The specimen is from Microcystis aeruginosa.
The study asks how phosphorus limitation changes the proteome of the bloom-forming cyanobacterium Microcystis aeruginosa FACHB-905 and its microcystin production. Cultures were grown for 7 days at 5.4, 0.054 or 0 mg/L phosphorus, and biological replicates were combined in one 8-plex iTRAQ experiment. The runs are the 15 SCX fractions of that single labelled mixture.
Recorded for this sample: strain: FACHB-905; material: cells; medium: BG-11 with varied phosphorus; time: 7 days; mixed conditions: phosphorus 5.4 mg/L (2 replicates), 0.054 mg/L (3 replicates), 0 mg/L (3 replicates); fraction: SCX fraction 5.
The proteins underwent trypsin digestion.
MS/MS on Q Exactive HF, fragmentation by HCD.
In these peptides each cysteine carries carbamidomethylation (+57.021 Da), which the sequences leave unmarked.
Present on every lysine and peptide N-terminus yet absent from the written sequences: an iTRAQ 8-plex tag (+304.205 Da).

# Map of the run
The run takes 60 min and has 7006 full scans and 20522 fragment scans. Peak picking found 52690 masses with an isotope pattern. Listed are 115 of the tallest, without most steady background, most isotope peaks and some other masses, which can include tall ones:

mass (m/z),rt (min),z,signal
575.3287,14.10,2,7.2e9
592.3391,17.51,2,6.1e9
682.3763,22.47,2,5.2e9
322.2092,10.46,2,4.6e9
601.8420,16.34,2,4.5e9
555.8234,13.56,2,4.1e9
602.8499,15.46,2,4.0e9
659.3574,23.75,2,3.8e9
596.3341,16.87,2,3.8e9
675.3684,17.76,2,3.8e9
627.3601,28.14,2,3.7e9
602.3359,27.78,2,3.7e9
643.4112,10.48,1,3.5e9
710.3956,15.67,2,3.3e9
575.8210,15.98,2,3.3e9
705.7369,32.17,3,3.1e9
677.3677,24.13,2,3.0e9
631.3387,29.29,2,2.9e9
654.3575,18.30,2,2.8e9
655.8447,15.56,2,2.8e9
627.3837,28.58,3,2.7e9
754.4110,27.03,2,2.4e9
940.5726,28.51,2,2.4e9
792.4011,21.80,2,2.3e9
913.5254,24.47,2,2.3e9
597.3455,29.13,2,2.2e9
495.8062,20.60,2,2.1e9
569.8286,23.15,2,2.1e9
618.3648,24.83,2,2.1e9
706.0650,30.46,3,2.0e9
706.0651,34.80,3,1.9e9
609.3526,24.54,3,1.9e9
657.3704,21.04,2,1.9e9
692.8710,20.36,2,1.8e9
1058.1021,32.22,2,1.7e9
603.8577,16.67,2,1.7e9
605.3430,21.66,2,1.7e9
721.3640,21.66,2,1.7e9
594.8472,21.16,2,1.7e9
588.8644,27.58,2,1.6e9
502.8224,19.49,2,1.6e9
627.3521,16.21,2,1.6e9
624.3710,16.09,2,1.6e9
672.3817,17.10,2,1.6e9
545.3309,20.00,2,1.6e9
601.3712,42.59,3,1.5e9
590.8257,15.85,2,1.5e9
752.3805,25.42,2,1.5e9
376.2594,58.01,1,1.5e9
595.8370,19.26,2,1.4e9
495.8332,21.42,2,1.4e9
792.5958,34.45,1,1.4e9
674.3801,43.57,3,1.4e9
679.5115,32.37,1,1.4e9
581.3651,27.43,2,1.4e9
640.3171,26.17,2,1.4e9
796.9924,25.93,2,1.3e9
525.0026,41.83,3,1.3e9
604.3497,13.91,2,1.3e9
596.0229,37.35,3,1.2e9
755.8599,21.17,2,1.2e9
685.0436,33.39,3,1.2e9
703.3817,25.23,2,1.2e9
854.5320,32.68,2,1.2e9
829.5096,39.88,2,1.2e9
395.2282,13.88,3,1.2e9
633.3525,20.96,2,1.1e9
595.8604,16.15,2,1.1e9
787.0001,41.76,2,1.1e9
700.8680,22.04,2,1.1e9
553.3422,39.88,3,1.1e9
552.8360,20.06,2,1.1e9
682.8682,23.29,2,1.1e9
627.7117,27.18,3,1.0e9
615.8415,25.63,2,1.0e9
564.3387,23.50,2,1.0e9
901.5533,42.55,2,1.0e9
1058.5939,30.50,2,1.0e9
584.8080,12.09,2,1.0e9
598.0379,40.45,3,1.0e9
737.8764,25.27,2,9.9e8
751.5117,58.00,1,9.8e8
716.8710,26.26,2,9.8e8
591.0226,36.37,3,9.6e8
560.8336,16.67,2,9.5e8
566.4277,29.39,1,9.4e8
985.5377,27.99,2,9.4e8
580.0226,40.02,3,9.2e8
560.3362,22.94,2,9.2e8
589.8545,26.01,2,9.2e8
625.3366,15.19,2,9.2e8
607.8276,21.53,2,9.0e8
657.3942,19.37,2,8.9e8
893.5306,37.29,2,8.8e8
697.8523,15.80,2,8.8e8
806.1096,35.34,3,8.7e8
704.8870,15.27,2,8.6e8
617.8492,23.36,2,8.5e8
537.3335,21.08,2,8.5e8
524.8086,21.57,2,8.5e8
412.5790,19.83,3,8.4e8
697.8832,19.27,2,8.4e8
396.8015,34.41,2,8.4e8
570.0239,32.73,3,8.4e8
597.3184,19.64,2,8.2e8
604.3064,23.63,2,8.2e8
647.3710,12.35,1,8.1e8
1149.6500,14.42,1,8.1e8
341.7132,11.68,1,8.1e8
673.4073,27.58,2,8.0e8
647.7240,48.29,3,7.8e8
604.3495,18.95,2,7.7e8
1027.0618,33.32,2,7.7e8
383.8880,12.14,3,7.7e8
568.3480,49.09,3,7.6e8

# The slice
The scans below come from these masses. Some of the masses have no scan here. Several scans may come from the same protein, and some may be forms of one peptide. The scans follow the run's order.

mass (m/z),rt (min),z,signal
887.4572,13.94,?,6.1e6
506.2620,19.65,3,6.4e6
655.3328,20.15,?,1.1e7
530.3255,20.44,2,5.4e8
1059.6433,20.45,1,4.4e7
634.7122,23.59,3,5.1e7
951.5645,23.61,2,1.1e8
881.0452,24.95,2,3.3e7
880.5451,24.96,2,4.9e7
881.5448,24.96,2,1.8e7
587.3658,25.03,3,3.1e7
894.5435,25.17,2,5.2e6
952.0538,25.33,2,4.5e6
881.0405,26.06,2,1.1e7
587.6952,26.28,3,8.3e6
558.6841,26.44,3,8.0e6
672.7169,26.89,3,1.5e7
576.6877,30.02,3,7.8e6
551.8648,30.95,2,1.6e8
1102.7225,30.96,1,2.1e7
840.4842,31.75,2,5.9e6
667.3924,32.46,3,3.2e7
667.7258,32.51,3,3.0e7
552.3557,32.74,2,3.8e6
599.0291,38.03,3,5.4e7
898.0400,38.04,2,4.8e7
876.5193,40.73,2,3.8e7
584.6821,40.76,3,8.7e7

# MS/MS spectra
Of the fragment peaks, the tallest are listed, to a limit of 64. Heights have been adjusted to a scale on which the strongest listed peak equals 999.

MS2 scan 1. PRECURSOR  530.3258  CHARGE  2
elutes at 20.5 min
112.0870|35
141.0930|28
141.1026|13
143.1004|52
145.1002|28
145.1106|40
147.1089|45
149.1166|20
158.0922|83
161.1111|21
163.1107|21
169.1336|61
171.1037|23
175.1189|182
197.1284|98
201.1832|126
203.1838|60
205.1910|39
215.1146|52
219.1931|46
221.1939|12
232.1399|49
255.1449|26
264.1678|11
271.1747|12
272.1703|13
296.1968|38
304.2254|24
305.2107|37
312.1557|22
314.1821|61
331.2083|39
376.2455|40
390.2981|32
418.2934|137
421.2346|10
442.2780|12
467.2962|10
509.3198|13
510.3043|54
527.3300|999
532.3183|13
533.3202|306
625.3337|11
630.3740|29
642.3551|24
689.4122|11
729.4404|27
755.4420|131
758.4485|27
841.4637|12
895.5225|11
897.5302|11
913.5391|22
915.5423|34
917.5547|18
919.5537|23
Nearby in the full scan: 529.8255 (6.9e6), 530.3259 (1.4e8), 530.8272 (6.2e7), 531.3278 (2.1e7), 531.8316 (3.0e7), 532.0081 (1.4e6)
Assignments: 175.1189 [y1], 232.1399 [y2], 331.2083 [y3], 527.3300 [y5], 264.1678 [y5^2], 642.3551 [y6], 418.2934 [b1], 533.3202 [b2], 630.3740 [b3], 729.4404 [b4], 158.0922 [y1-NH3], 215.1146 [y2-NH3], 314.1821 [y3-NH3], 510.3043 [y5-NH3], 625.3337 [y6-NH3], 390.2981 [a1], 169.1336 [PV-CO internal], 197.1284 [PV internal], 296.1968 [PVV internal], 312.1557 [DPV internal], 112.0870 [immonium R-NH3], 305.2107 [intact tag]
Peptide call: LDPVVGR
How sure: 99%
From: ATP-dependent Clp protease ATPase subunit (MAE_59550, B0JJ69)

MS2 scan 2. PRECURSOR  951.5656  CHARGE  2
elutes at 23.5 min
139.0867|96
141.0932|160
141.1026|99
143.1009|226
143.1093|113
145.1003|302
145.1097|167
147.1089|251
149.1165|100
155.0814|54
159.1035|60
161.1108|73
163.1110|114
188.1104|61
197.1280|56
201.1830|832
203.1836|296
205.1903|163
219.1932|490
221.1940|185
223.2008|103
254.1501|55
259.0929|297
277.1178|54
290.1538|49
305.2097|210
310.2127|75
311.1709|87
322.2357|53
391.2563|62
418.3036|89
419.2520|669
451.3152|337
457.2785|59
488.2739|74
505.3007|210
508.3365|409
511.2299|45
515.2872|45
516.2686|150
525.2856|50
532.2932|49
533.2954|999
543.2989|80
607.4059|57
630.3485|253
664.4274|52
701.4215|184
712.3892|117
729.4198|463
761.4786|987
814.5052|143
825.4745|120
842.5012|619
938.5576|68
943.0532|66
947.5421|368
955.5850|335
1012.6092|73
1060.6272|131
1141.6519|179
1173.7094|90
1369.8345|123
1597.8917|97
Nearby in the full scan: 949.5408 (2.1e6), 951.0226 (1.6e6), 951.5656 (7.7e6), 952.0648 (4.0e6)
Assignments: 451.3152 [y1], 508.3365 [y2], 607.4059 [y3], 664.4274 [y4], 761.4786 [y5], 947.5421 [y7], 1060.6272 [y8], 1173.7094 [y9], 1369.8345 [y11], 419.2520 [b1], 533.2954 [b2], 630.3485 [b3], 729.4198 [b4], 842.5012 [b5], 955.5850 [b6], 1012.6092 [b7], 1141.6519 [b8], 515.2872 [b2-H2O], 516.2686 [b2-NH3], 712.3892 [b4-NH3], 825.4745 [b5-NH3], 938.5576 [b6-NH3], 391.2563 [a1], 505.3007 [a2], 701.4215 [a4], 814.5052 [a5], 943.0532 [precursor-NH3^2], 155.0814 [PG internal], 197.1280 [PV internal], 254.1501 [PGV internal], 310.2127 [PVL internal], 311.1709 [NPV internal], 305.2097 [intact tag]
Peptide call: NNPVLIGEPGVGK
How sure: 99%
From: ATP-dependent Clp protease ATPase subunit (MAE_59550, B0JJ69)

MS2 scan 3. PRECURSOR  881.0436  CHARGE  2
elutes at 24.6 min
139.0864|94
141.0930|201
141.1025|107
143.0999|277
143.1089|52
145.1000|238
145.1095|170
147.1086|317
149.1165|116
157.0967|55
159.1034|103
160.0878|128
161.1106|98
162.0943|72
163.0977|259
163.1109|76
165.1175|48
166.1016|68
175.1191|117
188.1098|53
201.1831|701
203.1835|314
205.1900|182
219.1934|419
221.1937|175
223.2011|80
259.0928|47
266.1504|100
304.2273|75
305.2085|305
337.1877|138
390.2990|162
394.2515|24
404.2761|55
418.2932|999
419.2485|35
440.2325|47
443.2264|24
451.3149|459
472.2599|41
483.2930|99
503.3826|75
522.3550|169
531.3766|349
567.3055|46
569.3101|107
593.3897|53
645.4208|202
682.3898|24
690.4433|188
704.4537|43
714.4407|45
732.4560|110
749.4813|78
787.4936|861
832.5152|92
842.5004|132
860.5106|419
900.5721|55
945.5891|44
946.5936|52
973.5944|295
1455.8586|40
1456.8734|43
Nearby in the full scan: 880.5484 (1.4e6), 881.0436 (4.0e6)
Assignments: 451.3149 [y1], 522.3550 [y2], 593.3897 [y3], 690.4433 [y4], 787.4936 [y5], 394.2515 [y5^2], 900.5721 [y6], 418.2932 [b1], 531.3766 [b2], 645.4208 [b3], 732.4560 [b4], 860.5106 [b5], 973.5944 [b6], 714.4407 [b4-H2O], 842.5004 [b5-H2O], 390.2990 [a1], 503.3826 [a2], 704.4537 [a4], 832.5152 [a5], 266.1504 [PPA internal], 337.1877 [PPAA internal], 443.2264 [INSQ internal], 305.2085 [intact tag]
Peptide call: LINSQLPPAAK selected as M+1
How sure: 99%
From: ATP-dependent Clp protease ATPase subunit (MAE_59550, B0JJ69)

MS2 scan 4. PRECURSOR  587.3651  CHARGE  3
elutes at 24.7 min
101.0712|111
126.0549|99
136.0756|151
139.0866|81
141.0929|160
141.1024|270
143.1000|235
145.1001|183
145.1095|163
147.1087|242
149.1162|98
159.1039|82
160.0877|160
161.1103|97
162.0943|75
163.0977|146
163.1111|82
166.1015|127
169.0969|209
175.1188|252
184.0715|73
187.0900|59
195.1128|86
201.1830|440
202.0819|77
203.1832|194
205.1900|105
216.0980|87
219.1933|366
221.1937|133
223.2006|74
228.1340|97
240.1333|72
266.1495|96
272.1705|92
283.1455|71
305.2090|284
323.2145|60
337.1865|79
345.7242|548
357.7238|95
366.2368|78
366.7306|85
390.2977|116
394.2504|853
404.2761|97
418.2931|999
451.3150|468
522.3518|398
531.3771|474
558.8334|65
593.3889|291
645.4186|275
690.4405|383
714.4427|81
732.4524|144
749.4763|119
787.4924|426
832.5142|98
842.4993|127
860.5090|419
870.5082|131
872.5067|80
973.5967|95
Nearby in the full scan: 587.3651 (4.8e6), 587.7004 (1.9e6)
Assignments: 451.3150 [y1], 522.3518 [y2], 593.3889 [y3], 690.4405 [y4], 345.7242 [y4^2], 787.4924 [y5], 394.2504 [y5^2], 418.2931 [b1], 531.3771 [b2], 645.4186 [b3], 732.4524 [b4], 860.5090 [b5], 973.5967 [b6], 714.4427 [b4-H2O], 842.4993 [b5-H2O], 390.2977 [a1], 832.5142 [a5], 141.1024 [PA-CO internal], 169.0969 [PA internal], 184.0715 [NS-H2O internal], 195.1128 [PP internal], 202.0819 [NS internal], 216.0980 [SQ internal], 228.1340 [IN internal], 240.1333 [PAA internal], 266.1495 [PPA internal], 337.1865 [PPAA internal], 101.0712 [immonium Q], 305.2090 [intact tag]
Peptide call: LINSQLPPAAK
How sure: 99%
From: ATP-dependent Clp protease ATPase subunit (MAE_59550, B0JJ69)

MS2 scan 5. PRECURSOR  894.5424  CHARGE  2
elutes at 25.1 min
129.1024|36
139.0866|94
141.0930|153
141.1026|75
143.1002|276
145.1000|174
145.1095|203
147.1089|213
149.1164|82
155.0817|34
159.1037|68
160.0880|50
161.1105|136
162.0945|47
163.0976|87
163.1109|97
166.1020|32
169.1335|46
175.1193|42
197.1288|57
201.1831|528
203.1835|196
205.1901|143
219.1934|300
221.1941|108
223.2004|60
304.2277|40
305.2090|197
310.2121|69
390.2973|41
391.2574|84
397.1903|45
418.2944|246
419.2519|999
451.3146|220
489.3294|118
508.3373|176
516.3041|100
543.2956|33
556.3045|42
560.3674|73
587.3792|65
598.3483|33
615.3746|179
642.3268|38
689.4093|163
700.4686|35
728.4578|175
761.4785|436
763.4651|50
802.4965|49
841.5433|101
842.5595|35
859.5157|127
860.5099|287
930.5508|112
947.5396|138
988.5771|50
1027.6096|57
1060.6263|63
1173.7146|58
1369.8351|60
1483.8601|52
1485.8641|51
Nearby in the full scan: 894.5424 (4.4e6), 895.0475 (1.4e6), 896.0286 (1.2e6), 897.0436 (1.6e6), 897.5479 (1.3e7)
Against scan 2, the neutral mass is about 114.05 Da lighter. Recurring here: that scan's b1, y1, y2, y5, y7, y8, y9 and y11. Shifted by that mass: scan 2's b3 to 516.3041 (b2 here), b4 to 615.3746 (b3 here), b5 to 728.4578 (b4 here), b6 to 841.5433 (b5 here), b8 to 1027.6096 (b7 here).
Assignments: 451.3146 [y1], 508.3373 [y2], 761.4785 [y5], 947.5396 [y7], 1060.6263 [y8], 1173.7146 [y9], 1369.8351 [y11], 419.2519 [b1], 516.3041 [b2], 615.3746 [b3], 728.4578 [b4], 841.5433 [b5], 1027.6096 [b7], 598.3483 [b3-NH3], 391.2574 [a1], 587.3792 [a3], 310.2121 [PVL internal], 305.2090 [intact tag]
Peptide call: NPVLIGEPGVGK
How sure: 99%
From: ATP-dependent Clp protease ATPase subunit (MAE_59550, B0JJ69)

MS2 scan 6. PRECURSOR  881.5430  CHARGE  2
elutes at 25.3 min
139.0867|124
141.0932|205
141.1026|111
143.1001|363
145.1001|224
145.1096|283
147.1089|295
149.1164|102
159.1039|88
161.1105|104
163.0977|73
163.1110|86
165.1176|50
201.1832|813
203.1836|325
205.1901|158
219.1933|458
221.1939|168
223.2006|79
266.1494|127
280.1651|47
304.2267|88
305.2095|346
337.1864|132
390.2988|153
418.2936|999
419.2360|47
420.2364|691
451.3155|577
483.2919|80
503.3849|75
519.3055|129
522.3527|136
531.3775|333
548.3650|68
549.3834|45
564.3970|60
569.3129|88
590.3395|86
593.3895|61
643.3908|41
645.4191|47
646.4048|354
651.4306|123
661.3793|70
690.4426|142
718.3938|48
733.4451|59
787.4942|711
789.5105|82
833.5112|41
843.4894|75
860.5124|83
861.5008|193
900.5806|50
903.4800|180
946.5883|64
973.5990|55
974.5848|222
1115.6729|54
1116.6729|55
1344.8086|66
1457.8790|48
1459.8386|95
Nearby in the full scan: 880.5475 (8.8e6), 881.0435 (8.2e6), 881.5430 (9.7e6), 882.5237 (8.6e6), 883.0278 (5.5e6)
Assignments: 451.3155 [y1], 522.3527 [y2], 593.3895 [y3], 690.4426 [y4], 787.4942 [y5], 900.5806 [y6], 1115.6729 [y8], 418.2936 [b1], 531.3775 [b2], 646.4048 [b3], 861.5008 [b5], 974.5848 [b6], 843.4894 [b5-H2O], 390.2988 [a1], 503.3849 [a2], 946.5883 [a6], 266.1494 [PPA internal], 337.1864 [PPAA internal], 305.2095 [intact tag], 1116.6729 [y8 13C]
Peptide call: LIN[Deamidated]SQLPPAAK selected as M+1
How sure: 90%
From: ATP-dependent Clp protease ATPase subunit (MAE_59550, B0JJ69)

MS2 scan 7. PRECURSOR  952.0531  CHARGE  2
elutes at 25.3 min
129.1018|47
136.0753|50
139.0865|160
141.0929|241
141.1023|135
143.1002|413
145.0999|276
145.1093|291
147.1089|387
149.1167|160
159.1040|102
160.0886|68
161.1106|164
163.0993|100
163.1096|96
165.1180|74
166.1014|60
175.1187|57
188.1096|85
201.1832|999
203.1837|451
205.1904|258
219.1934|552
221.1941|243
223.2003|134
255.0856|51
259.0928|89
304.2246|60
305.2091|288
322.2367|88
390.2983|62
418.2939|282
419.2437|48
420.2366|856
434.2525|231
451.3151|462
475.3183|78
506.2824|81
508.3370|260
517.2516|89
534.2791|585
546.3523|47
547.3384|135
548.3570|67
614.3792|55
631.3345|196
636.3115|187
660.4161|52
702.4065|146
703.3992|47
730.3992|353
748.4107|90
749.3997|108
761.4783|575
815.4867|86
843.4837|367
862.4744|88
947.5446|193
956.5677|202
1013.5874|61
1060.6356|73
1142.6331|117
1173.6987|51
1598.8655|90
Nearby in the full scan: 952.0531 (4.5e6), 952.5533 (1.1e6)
Against scan 2, the neutral mass is about 0.97 Da heavier. The peaks in common include scan 2's y1, y2, y5, y7, y8 and y9. Shifted by that mass: scan 2's b1 to 420.2366, b2 to 534.2791, b3 to 631.3345, b4 to 730.3992, b5 to 843.4837.
Assignments: 451.3151 [y1], 508.3370 [y2], 761.4783 [y5], 947.5446 [y7], 1060.6356 [y8], 1173.6987 [y9], 420.2366 [b1], 534.2791 [b2], 631.3345 [b3], 730.3992 [b4], 843.4837 [b5], 956.5677 [b6], 1013.5874 [b7], 1142.6331 [b8], 517.2516 [b2-NH3], 506.2824 [a2], 702.4065 [a4], 815.4867 [a5], 305.2091 [intact tag]
Peptide call: N[Deamidated]NPVLIGEPGVGK
How sure: 98%
From: ATP-dependent Clp protease ATPase subunit (MAE_59550, B0JJ69)

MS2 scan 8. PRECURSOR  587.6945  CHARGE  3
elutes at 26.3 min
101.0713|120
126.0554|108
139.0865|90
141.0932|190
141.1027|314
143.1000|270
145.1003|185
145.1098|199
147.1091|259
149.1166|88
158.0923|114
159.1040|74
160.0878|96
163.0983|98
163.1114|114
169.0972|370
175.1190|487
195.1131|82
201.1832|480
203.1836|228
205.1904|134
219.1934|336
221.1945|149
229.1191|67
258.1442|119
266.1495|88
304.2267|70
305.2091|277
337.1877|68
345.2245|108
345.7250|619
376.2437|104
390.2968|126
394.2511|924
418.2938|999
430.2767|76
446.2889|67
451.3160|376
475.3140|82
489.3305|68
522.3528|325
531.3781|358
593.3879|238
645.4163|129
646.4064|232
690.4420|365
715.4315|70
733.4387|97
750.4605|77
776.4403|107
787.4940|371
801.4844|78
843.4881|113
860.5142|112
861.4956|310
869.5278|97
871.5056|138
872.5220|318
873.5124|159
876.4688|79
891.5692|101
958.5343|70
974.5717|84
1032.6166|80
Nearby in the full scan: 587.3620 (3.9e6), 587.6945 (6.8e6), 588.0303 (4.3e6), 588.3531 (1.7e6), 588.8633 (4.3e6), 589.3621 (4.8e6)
Against scan 4, the neutral mass is about 0.99 Da heavier. Recurring here: that scan's b2, y1, y2, y3, y4, y4^2, y5 and y5^2. Shifted by that mass: scan 4's b3 to 646.4064, b4 to 733.4387, b5 to 861.4956, b6 to 974.5717.
Assignments: 451.3160 [y1], 522.3528 [y2], 593.3879 [y3], 690.4420 [y4], 345.7250 [y4^2], 787.4940 [y5], 394.2511 [y5^2], 418.2938 [b1], 531.3781 [b2], 646.4064 [b3], 733.4387 [b4], 861.4956 [b5], 974.5717 [b6], 715.4315 [b4-H2O], 843.4881 [b5-H2O], 390.2968 [a1], 141.1027 [PA-CO internal], 169.0972 [PA internal], 195.1131 [PP internal], 229.1191 [IN[Deamidated] internal], 266.1495 [PPA internal], 337.1877 [PPAA internal], 101.0713 [immonium Q], 305.2091 [intact tag]
Peptide call: LIN[Deamidated]SQLPPAAK
How sure: 90%
From: ATP-dependent Clp protease ATPase subunit (MAE_59550, B0JJ69)

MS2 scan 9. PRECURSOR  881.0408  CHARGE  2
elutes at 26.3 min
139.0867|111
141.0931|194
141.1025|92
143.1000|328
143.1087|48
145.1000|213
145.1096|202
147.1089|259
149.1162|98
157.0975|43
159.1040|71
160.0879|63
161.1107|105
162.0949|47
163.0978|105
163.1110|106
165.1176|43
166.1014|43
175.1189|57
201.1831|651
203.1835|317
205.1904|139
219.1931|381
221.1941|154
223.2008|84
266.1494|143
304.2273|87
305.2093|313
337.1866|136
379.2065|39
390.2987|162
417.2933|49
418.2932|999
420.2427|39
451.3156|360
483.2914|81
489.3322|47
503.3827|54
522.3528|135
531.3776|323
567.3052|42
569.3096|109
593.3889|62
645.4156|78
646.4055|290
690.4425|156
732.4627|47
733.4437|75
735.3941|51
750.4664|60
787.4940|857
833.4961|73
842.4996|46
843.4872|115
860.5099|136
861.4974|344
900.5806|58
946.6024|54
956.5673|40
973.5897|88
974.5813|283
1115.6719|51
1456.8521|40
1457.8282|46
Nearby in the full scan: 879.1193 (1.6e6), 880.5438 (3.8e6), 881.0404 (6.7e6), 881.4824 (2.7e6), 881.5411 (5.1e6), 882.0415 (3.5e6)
Same neutral mass as scan 8, at another charge and at about the same time. Shared peaks include scan 8's b4, b5, b6, y1, y2, y3, y4 and y5.
Assignments: 451.3156 [y1], 522.3528 [y2], 593.3889 [y3], 690.4425 [y4], 787.4940 [y5], 900.5806 [y6], 1115.6719 [y8], 418.2932 [b1], 531.3776 [b2], 646.4055 [b3], 733.4437 [b4], 861.4974 [b5], 974.5813 [b6], 843.4872 [b5-H2O], 956.5673 [b6-H2O], 390.2987 [a1], 503.3827 [a2], 833.4961 [a5], 266.1494 [PPA internal], 337.1866 [PPAA internal], 305.2093 [intact tag]
Peptide call: LIN[Deamidated]SQLPPAAK
How sure: 90%
Runners-up: LINSQLPPAAK selected as M+1, 5%
Deamidation and a 13C precursor both add about 1 Da.
From: ATP-dependent Clp protease ATPase subunit (MAE_59550, B0JJ69)

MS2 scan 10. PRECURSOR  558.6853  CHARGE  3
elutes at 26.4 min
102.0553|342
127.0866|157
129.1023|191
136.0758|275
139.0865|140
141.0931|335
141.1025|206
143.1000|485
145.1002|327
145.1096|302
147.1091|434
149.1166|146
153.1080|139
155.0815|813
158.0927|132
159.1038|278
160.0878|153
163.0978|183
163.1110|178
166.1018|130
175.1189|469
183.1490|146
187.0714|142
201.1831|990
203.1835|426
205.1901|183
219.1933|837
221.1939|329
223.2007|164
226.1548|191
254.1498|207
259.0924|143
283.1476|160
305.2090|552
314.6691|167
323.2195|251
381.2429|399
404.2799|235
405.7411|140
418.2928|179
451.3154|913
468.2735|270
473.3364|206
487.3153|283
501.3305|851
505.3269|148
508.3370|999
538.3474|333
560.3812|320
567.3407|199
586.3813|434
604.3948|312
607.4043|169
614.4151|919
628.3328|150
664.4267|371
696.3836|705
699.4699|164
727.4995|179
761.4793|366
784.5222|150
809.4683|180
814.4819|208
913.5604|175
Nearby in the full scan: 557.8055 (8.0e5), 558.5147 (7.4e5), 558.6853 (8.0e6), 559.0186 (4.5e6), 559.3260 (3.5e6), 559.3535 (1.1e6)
Relative to scan 5, this peptide measures about 114.04 Da lighter. Recurring here: scan 5's y1, y2 and y5. Shifted by that mass: scan 5's b3 to 501.3305 (b2 here), b4 to 614.4151 (b3 here), b5 to 727.4995 (b4 here), b7 to 913.5604 (b6 here).
Assignments: 451.3154 [y1], 508.3370 [y2], 607.4043 [y3], 664.4267 [y4], 761.4793 [y5], 381.2429 [y5^2], 501.3305 [b2], 614.4151 [b3], 727.4995 [b4], 784.5222 [b5], 913.5604 [b6], 473.3364 [a2], 254.1498 [PGV internal], 102.0553 [immonium E], 305.2090 [intact tag]
Peptide call: PVLIGEPGVGK
How sure: 99%
From: ATP-dependent Clp protease ATPase subunit (MAE_59550, B0JJ69)

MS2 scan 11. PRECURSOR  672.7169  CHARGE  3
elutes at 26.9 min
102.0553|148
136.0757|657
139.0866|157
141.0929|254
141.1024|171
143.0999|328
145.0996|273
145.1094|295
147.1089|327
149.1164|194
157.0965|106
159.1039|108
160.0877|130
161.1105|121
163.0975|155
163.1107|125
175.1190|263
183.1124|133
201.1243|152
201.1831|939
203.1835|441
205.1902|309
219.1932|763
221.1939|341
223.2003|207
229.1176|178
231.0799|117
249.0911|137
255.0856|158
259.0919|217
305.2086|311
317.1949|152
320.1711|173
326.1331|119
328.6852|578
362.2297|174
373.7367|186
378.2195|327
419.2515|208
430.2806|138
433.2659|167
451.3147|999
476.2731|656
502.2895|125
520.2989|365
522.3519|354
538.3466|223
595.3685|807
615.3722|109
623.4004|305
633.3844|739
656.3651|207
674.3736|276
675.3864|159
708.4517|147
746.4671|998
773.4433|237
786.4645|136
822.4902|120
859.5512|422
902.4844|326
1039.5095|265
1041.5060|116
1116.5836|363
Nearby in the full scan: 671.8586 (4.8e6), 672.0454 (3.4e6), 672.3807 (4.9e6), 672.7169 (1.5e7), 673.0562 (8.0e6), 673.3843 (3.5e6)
Assignments: 451.3147 [y1], 538.3466 [y2], 595.3685 [y3], 708.4517 [y4], 822.4902 [y5], 419.2515 [b1], 520.2989 [b2], 633.3844 [b3], 746.4671 [b4], 859.5512 [b5], 502.2895 [b2-H2O], 615.3722 [b3-H2O], 305.2086 [intact tag]
Peptide call: NTLLIM[Oxidation]TSNIGSK
How sure: 85%
From: ATP-dependent Clp protease ATPase subunit (MAE_59550, B0JJ69)

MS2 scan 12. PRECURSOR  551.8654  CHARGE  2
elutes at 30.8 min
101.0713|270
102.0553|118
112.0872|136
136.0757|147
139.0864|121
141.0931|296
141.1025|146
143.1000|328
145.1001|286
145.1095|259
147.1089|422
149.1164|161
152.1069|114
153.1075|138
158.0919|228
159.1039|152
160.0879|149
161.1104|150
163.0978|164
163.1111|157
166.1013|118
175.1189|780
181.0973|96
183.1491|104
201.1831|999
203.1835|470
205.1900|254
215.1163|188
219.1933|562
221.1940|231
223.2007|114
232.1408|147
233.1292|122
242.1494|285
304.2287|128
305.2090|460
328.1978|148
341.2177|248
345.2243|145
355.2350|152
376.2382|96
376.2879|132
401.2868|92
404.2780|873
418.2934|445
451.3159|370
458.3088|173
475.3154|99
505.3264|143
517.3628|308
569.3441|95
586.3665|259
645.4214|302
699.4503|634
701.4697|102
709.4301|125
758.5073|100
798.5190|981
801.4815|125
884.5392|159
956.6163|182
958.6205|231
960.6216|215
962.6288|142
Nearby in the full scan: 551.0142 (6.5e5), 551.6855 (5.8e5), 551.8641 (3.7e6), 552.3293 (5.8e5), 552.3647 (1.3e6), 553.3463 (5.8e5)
Assignments: 175.1189 [y1], 232.1408 [y2], 345.2243 [y3], 458.3088 [y4], 586.3665 [y5], 699.4503 [y6], 404.2780 [b1], 517.3628 [b2], 645.4214 [b3], 758.5073 [b4], 158.0919 [y1-NH3], 215.1163 [y2-NH3], 328.1978 [y3-NH3], 569.3441 [y5-NH3], 376.2879 [a1], 355.2350 [IQI internal], 101.0713 [immonium Q], 112.0872 [immonium R-NH3]
Peptide call: VIQILGR
How sure: 99%
From: ATP-dependent Clp protease ATPase subunit (MAE_59550, B0JJ69)

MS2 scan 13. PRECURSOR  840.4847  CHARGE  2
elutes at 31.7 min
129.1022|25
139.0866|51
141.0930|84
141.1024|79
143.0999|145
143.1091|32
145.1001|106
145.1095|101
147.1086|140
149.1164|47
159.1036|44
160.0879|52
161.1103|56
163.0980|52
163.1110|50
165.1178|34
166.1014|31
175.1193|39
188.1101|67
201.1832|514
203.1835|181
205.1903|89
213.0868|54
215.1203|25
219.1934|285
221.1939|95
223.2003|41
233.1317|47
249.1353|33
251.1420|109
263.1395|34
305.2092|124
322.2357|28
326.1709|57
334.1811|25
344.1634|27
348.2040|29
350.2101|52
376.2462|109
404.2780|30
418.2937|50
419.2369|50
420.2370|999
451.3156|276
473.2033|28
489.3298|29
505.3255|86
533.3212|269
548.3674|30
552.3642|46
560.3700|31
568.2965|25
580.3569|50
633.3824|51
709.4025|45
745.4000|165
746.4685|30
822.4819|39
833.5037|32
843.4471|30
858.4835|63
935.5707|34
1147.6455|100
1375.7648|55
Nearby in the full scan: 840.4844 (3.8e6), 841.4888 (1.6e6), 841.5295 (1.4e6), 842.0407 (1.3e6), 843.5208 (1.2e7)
Assignments: 451.3156 [y1], 580.3569 [y2], 709.4025 [y3], 822.4819 [y4], 935.5707 [y5], 1147.6455 [y7], 420.2370 [b1], 533.3212 [b2], 745.4000 [b4], 858.4835 [b5], 505.3255 [a2], 326.1709 [IPD internal], 568.2965 [PDILE internal], 305.2092 [intact tag]
Peptide call: DIPDILEEK
How sure: 99%
From: ATP-dependent Clp protease ATPase subunit (MAE_59550, B0JJ69)

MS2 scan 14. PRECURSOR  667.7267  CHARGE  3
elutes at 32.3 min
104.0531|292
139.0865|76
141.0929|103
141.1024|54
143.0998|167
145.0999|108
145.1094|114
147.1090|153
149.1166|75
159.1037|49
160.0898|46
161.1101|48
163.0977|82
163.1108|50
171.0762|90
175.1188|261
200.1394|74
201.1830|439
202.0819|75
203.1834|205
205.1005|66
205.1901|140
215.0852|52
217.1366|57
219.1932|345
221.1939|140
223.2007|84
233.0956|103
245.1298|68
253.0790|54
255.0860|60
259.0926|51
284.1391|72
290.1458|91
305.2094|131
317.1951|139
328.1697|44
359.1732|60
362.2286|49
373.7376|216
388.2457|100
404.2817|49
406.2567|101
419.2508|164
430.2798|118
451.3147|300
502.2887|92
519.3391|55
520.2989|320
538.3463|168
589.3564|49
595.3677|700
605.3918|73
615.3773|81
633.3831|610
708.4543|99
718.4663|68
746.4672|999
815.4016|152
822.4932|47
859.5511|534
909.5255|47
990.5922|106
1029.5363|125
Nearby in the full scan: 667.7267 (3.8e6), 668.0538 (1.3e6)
Assignments: 451.3147 [y1], 538.3463 [y2], 595.3677 [y3], 708.4543 [y4], 822.4932 [y5], 909.5255 [y6], 419.2508 [b1], 520.2989 [b2], 633.3831 [b3], 746.4672 [b4], 859.5511 [b5], 990.5922 [b6], 502.2887 [b2-H2O], 615.3773 [b3-H2O], 605.3918 [a3], 202.0819 [SN internal], 205.1005 [MT-CO internal], 215.0852 [MT-H2O internal], 217.1366 [IM-CO internal], 233.0956 [MT internal], 245.1298 [IM internal], 104.0531 [immonium M], 305.2094 [intact tag]
Peptide call: NTLLIMTSNIGSK selected as M+1
How sure: 98%
From: ATP-dependent Clp protease ATPase subunit (MAE_59550, B0JJ69)

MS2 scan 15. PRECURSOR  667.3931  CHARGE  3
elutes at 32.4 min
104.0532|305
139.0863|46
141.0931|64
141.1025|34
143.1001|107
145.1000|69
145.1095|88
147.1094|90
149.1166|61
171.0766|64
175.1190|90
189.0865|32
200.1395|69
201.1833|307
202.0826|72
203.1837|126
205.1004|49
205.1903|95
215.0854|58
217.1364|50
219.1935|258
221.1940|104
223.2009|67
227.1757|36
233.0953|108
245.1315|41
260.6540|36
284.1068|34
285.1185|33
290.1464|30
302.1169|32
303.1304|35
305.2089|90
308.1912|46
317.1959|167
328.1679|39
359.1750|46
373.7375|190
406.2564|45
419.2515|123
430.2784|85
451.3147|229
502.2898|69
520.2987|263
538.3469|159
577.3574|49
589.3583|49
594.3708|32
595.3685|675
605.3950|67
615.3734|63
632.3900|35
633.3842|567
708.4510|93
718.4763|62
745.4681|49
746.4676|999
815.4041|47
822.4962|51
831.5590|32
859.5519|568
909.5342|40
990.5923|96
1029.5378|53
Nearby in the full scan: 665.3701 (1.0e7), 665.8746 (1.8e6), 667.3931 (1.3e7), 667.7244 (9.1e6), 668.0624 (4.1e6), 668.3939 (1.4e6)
Against scan 11, the neutral mass is about 15.97 Da lighter. The peaks in common include that scan's b3, b4, b5, y1, y2, y3, y4 and y5.
Assignments: 451.3147 [y1], 538.3469 [y2], 595.3685 [y3], 708.4510 [y4], 822.4962 [y5], 909.5342 [y6], 419.2515 [b1], 520.2987 [b2], 633.3842 [b3], 746.4676 [b4], 859.5519 [b5], 990.5923 [b6], 577.3574 [y3-H2O], 502.2898 [b2-H2O], 615.3734 [b3-H2O], 605.3950 [a3], 718.4763 [a4], 831.5590 [a5], 171.0766 [TS-H2O internal], 189.0865 [TS internal], 202.0826 [SN internal], 205.1004 [MT-CO internal], 215.0854 [MT-H2O internal], 217.1364 [IM-CO internal], 227.1757 [LL internal], 233.0953 [MT internal], 245.1315 [IM internal], 285.1185 [TSN-H2O internal], 303.1304 [TSN internal], 104.0532 [immonium M], 305.2089 [intact tag]
Peptide call: NTLLIMTSNIGSK
How sure: 95%
From: ATP-dependent Clp protease ATPase subunit (MAE_59550, B0JJ69)

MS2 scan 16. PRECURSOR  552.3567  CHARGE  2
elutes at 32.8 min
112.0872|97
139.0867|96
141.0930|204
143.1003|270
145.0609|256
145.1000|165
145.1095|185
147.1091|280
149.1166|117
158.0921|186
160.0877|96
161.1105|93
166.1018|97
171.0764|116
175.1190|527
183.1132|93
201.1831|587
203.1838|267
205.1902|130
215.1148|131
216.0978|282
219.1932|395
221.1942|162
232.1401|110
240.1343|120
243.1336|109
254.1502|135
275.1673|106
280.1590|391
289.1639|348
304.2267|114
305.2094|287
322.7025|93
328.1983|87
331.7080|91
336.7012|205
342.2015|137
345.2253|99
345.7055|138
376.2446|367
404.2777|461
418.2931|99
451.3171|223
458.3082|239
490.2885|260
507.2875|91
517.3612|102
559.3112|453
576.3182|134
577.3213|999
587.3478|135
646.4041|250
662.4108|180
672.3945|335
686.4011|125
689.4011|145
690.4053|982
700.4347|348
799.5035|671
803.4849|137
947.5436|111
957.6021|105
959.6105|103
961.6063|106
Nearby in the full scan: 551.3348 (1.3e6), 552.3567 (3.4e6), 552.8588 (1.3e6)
Compared with scan 12, the neutral mass is about 0.98 Da heavier. Shared peaks include scan 12's b1, b2, y1, y2, y3 and y4. Moved by the same mass: scan 12's b3 to 646.4041, y5 to 587.3478, y6 to 700.4347.
Assignments: 175.1190 [y1], 232.1401 [y2], 345.2253 [y3], 458.3082 [y4], 587.3478 [y5], 700.4347 [y6], 404.2777 [b1], 517.3612 [b2], 646.4041 [b3], 158.0921 [y1-NH3], 215.1148 [y2-NH3], 328.1983 [y3-NH3], 342.2015 [y6-NH3^2], 112.0872 [immonium R-NH3], 305.2094 [intact tag]
Peptide call: VIQ[Deamidated]ILGR
How sure: 99%
From: ATP-dependent Clp protease ATPase subunit (MAE_59550, B0JJ69)

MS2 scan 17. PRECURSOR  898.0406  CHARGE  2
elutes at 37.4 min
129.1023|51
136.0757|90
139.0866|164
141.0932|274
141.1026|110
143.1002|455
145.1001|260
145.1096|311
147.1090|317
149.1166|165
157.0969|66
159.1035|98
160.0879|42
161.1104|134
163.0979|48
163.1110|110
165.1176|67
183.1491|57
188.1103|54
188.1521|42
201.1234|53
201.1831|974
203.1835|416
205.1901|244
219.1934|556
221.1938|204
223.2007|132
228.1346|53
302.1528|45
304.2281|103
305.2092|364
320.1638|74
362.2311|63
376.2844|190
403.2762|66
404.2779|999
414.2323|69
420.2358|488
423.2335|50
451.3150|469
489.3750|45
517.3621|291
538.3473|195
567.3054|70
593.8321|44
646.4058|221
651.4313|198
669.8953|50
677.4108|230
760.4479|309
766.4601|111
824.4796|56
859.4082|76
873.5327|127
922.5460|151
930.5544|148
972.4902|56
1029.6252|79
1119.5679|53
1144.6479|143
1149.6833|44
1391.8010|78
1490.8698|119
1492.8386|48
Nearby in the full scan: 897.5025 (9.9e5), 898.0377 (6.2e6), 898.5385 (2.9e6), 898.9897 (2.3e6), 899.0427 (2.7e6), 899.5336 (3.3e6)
Assignments: 451.3150 [y1], 538.3473 [y2], 651.4313 [y3], 766.4601 [y4], 922.5460 [y6], 1149.6833 [y8], 1391.8010 [y10], 404.2779 [b1], 517.3621 [b2], 646.4058 [b3], 760.4479 [b4], 873.5327 [b5], 930.5544 [b6], 1029.6252 [b7], 1144.6479 [b8], 376.2844 [a1], 489.3750 [a2], 305.2092 [intact tag]
Peptide call: VLENLGVDLSK
How sure: 99%
From: ATP-dependent Clp protease ATPase subunit (MAE_59550, B0JJ69)

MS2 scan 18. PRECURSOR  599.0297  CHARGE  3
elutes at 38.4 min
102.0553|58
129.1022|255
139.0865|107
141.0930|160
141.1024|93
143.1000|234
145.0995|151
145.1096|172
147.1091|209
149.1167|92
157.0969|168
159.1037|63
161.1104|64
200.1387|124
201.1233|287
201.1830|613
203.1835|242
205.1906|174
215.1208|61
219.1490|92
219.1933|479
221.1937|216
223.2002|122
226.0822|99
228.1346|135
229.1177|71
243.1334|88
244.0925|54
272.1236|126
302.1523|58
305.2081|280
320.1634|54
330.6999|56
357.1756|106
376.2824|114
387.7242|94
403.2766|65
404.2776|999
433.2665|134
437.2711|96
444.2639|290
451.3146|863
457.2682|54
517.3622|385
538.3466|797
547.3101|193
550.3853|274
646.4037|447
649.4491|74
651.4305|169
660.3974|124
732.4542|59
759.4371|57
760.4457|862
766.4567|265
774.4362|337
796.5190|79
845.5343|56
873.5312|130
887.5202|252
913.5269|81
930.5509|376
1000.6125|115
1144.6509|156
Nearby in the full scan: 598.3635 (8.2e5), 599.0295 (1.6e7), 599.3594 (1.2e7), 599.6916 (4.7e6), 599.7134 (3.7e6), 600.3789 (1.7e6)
Same neutral mass as scan 17, at another charge. Shared peaks include that scan's b4, b5, b6, b8, y1, y2, y3 and y4.
Assignments: 451.3146 [y1], 538.3466 [y2], 651.4305 [y3], 766.4567 [y4], 433.2665 [y5^2], 404.2776 [b1], 517.3622 [b2], 646.4037 [b3], 760.4457 [b4], 873.5312 [b5], 930.5509 [b6], 1144.6509 [b8], 913.5269 [b6-NH3], 376.2824 [a1], 732.4542 [a4], 845.5343 [a5], 129.1022 [GV-CO internal], 157.0969 [GV internal], 200.1387 [NL-CO internal], 201.1233 [LS internal], 226.0822 [EN-H2O internal], 228.1346 [NL internal], 229.1177 [DL internal], 243.1334 [LE internal], 244.0925 [EN internal], 272.1236 [GVD internal], 357.1756 [LEN internal], 102.0553 [immonium E], 305.2081 [intact tag]
Peptide call: VLENLGVDLSK
How sure: 99%
From: ATP-dependent Clp protease ATPase subunit (MAE_59550, B0JJ69)

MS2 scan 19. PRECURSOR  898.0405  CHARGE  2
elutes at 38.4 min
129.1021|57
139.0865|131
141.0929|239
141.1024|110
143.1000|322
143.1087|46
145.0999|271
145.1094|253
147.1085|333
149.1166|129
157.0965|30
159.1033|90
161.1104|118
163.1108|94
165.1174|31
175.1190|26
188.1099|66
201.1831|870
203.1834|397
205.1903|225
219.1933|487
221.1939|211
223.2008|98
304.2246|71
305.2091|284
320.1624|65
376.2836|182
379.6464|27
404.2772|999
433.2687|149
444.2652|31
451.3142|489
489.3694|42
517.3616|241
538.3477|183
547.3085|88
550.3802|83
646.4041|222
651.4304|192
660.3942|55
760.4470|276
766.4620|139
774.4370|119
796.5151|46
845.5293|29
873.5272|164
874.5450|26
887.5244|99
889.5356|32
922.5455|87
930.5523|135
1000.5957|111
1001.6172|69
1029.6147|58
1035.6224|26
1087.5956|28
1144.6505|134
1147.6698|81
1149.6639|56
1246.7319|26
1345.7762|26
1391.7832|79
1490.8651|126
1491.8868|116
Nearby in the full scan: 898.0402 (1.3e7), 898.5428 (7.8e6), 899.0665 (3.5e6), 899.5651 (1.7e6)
The same precursor as scan 17. Recurring here: that scan's b8, y1, y2, y3, y4, y6, y8 and y10.
Assignments: 451.3142 [y1], 538.3477 [y2], 651.4304 [y3], 766.4620 [y4], 433.2687 [y5^2], 922.5455 [y6], 1035.6224 [y7], 1149.6639 [y8], 1391.7832 [y10], 404.2772 [b1], 517.3616 [b2], 646.4041 [b3], 760.4470 [b4], 873.5272 [b5], 930.5523 [b6], 1029.6147 [b7], 1144.6505 [b8], 376.2836 [a1], 489.3694 [a2], 845.5293 [a5], 1001.6172 [a7], 889.5356 [precursor-NH3^2], 305.2091 [intact tag]
Peptide call: VLENLGVDLSK
How sure: 99%
From: ATP-dependent Clp protease ATPase subunit (MAE_59550, B0JJ69)

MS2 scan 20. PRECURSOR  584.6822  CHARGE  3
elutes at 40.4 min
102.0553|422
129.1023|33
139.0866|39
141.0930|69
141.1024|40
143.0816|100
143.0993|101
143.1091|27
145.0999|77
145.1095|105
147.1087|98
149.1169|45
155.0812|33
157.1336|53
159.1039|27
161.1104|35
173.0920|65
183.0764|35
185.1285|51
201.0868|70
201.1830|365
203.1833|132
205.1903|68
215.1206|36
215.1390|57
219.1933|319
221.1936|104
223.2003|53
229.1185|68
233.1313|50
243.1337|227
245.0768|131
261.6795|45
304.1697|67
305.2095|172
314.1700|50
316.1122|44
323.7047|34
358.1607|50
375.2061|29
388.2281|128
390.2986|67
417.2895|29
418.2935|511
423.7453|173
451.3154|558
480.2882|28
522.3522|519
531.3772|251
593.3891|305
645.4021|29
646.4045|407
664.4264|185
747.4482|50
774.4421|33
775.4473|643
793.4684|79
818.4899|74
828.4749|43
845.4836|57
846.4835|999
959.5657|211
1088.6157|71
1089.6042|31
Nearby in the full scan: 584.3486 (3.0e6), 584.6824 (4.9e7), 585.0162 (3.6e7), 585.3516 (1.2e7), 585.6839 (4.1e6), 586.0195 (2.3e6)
Assignments: 451.3154 [y1], 522.3522 [y2], 261.6795 [y2^2], 593.3891 [y3], 664.4264 [y4], 793.4684 [y5], 418.2935 [b1], 531.3772 [b2], 646.4045 [b3], 775.4473 [b4], 846.4835 [b5], 959.5657 [b6], 1088.6157 [b7], 388.2281 [y5-H2O^2], 480.2882 [y7-H2O^2], 1089.6042 [y8-NH3], 828.4749 [b5-H2O], 390.2986 [a1], 747.4482 [a4], 818.4899 [a5], 143.0816 [AA internal], 157.1336 [AL-CO internal], 173.0920 [EA-CO internal], 183.0764 [EA-H2O internal], 185.1285 [AL internal], 201.0868 [EA internal], 215.1390 [LE-CO internal], 229.1185 [LD internal], 243.1337 [LE internal], 245.0768 [DE internal], 314.1700 [EAL internal], 316.1122 [DEA internal], 358.1607 [LDE internal], 102.0553 [immonium E], 305.2095 [intact tag]
Peptide call: ILDEALEAAAK
How sure: 99%
From: ATP-dependent Clp protease ATPase subunit (MAE_59550, B0JJ69)

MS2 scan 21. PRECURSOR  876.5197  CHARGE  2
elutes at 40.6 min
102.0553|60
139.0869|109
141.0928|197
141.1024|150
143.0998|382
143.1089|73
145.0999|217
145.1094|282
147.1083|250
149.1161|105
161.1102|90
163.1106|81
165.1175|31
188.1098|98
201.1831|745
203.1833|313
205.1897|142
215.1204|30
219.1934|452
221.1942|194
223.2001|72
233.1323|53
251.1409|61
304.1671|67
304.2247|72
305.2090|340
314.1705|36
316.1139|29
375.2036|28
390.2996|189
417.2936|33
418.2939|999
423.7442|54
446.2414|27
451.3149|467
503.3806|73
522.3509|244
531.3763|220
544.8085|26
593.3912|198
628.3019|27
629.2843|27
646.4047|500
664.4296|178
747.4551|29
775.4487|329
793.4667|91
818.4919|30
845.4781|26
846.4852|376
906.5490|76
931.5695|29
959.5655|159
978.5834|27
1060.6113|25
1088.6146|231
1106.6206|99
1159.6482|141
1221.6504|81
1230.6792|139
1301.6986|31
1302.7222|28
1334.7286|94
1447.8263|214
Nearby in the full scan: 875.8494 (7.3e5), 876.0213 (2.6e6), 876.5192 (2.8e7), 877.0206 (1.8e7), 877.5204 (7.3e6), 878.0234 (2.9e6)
The same neutral mass as scan 20, at another charge and at about the same time. Recurring here: that scan's b5, b6, b7, y1, y2, y3, y4 and y5.
Assignments: 451.3149 [y1], 522.3509 [y2], 593.3912 [y3], 664.4296 [y4], 793.4667 [y5], 906.5490 [y6], 1106.6206 [y8], 1221.6504 [y9], 1334.7286 [y10], 418.2939 [b1], 531.3763 [b2], 646.4047 [b3], 775.4487 [b4], 846.4852 [b5], 959.5655 [b6], 1088.6146 [b7], 1159.6482 [b8], 1230.6792 [b9], 1301.6986 [b10], 544.8085 [y8-H2O^2], 390.2996 [a1], 503.3806 [a2], 747.4551 [a4], 818.4919 [a5], 931.5695 [a6], 1060.6113 [a7], 314.1705 [EAL internal], 316.1139 [DEA internal], 102.0553 [immonium E], 305.2090 [intact tag]
Peptide call: ILDEALEAAAK
How sure: 99%
From: ATP-dependent Clp protease ATPase subunit (MAE_59550, B0JJ69)

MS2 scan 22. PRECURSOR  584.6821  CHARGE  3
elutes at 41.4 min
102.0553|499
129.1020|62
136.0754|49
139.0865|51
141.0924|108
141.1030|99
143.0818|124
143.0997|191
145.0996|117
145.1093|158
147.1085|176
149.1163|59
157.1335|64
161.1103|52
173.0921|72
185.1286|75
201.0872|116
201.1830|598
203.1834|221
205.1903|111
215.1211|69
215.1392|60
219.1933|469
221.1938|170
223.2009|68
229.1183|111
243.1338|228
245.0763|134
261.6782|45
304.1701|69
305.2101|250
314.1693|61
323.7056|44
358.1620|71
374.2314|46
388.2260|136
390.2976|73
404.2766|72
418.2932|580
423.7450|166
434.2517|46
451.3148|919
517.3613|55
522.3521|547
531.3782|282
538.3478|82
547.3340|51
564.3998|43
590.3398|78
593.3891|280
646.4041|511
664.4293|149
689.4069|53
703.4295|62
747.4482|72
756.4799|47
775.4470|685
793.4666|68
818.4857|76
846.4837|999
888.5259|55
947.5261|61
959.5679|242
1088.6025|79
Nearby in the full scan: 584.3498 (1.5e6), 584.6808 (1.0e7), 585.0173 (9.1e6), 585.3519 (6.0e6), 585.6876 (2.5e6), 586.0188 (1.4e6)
Same precursor as scan 20. The peaks in common include that scan's b6, b7, y1, y2, y2^2, y3, y4 and y5.
Assignments: 451.3148 [y1], 522.3521 [y2], 261.6782 [y2^2], 593.3891 [y3], 664.4293 [y4], 793.4666 [y5], 418.2932 [b1], 531.3782 [b2], 646.4041 [b3], 775.4470 [b4], 846.4837 [b5], 959.5679 [b6], 1088.6025 [b7], 390.2976 [a1], 747.4482 [a4], 818.4857 [a5], 143.0818 [AA internal], 157.1335 [AL-CO internal], 173.0921 [EA-CO internal], 185.1286 [AL internal], 201.0872 [EA internal], 215.1392 [LE-CO internal], 229.1183 [LD internal], 243.1338 [LE internal], 245.0763 [DE internal], 314.1693 [EAL internal], 358.1620 [LDE internal], 102.0553 [immonium E], 305.2101 [intact tag]
Peptide call: ILDEALEAAAK
How sure: 99%
From: ATP-dependent Clp protease ATPase subunit (MAE_59550, B0JJ69)

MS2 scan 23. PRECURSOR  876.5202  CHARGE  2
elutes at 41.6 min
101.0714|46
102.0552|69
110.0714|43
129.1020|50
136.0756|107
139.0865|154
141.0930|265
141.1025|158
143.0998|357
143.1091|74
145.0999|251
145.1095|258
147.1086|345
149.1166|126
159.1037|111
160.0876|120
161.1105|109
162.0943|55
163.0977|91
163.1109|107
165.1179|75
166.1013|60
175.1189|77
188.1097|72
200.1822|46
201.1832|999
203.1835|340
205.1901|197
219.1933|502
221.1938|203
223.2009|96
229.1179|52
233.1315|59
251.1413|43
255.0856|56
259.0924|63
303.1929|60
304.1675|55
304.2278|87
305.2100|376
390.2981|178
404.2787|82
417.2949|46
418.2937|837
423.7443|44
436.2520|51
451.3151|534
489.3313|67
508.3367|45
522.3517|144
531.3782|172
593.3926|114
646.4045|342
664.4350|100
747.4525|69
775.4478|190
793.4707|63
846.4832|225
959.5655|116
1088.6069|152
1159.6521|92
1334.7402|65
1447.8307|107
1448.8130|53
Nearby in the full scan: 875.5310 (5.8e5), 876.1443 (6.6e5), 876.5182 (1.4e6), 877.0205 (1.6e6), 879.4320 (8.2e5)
Same precursor as scan 21. Recurring here: that scan's b6, b7, b8, y1, y2, y3, y5 and y10.
Assignments: 451.3151 [y1], 522.3517 [y2], 593.3926 [y3], 793.4707 [y5], 1334.7402 [y10], 418.2937 [b1], 531.3782 [b2], 646.4045 [b3], 775.4478 [b4], 846.4832 [b5], 959.5655 [b6], 1088.6069 [b7], 1159.6521 [b8], 390.2981 [a1], 747.4525 [a4], 102.0552 [immonium E], 305.2100 [intact tag]
Peptide call: ILDEALEAAAK
How sure: 99%
From: ATP-dependent Clp protease ATPase subunit (MAE_59550, B0JJ69)

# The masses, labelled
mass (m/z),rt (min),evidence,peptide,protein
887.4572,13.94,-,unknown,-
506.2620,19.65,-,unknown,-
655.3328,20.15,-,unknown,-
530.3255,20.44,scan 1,LDPVVGR,ATP-dependent Clp protease ATPase subunit (B0JJ69)
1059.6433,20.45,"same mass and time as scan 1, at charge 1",LDPVVGR,ATP-dependent Clp protease ATPase subunit (B0JJ69)
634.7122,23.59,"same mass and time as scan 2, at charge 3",NNPVLIGEPGVGK,ATP-dependent Clp protease ATPase subunit (B0JJ69)
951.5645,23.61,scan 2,NNPVLIGEPGVGK,ATP-dependent Clp protease ATPase subunit (B0JJ69)
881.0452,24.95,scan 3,LINSQLPPAAK selected as M+1,ATP-dependent Clp protease ATPase subunit (B0JJ69)
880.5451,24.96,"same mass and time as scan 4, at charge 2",LINSQLPPAAK,ATP-dependent Clp protease ATPase subunit (B0JJ69)
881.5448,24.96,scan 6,LIN[Deamidated]SQLPPAAK selected as M+1,ATP-dependent Clp protease ATPase subunit (B0JJ69)
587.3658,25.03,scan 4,LINSQLPPAAK,ATP-dependent Clp protease ATPase subunit (B0JJ69)
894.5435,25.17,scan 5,NPVLIGEPGVGK,ATP-dependent Clp protease ATPase subunit (B0JJ69)
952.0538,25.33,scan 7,N[Deamidated]NPVLIGEPGVGK,ATP-dependent Clp protease ATPase subunit (B0JJ69)
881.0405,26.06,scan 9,LIN[Deamidated]SQLPPAAK,ATP-dependent Clp protease ATPase subunit (B0JJ69)
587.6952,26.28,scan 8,LIN[Deamidated]SQLPPAAK,ATP-dependent Clp protease ATPase subunit (B0JJ69)
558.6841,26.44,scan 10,PVLIGEPGVGK,ATP-dependent Clp protease ATPase subunit (B0JJ69)
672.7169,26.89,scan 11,NTLLIM[Oxidation]TSNIGSK,ATP-dependent Clp protease ATPase subunit (B0JJ69)
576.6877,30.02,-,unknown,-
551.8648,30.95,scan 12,VIQILGR,ATP-dependent Clp protease ATPase subunit (B0JJ69)
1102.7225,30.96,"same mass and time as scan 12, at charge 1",VIQILGR,ATP-dependent Clp protease ATPase subunit (B0JJ69)
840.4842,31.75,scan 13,DIPDILEEK,ATP-dependent Clp protease ATPase subunit (B0JJ69)
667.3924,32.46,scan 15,NTLLIMTSNIGSK,ATP-dependent Clp protease ATPase subunit (B0JJ69)
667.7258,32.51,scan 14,NTLLIMTSNIGSK selected as M+1,ATP-dependent Clp protease ATPase subunit (B0JJ69)
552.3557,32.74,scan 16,VIQ[Deamidated]ILGR,ATP-dependent Clp protease ATPase subunit (B0JJ69)
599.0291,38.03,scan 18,VLENLGVDLSK,ATP-dependent Clp protease ATPase subunit (B0JJ69)
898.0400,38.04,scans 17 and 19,VLENLGVDLSK,ATP-dependent Clp protease ATPase subunit (B0JJ69)
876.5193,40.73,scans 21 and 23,ILDEALEAAAK,ATP-dependent Clp protease ATPase subunit (B0JJ69)
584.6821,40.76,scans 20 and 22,ILDEALEAAAK,ATP-dependent Clp protease ATPase subunit (B0JJ69)

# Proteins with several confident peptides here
- Scans 1, 2, 3, 4, 5, 6, 7, 8, 9, 10, 11, 12, 13, 14, 15, 16, 17, 18, 19, 20, 21, 22 and 23: 10 peptides of ATP-dependent Clp protease ATPase subunit (MAE_59550, B0JJ69). These scans cover residues 123-133, 179-185, 192-198, 202-214, 229-237, 366-376, 404-414 and 651-663 of its 821 residues.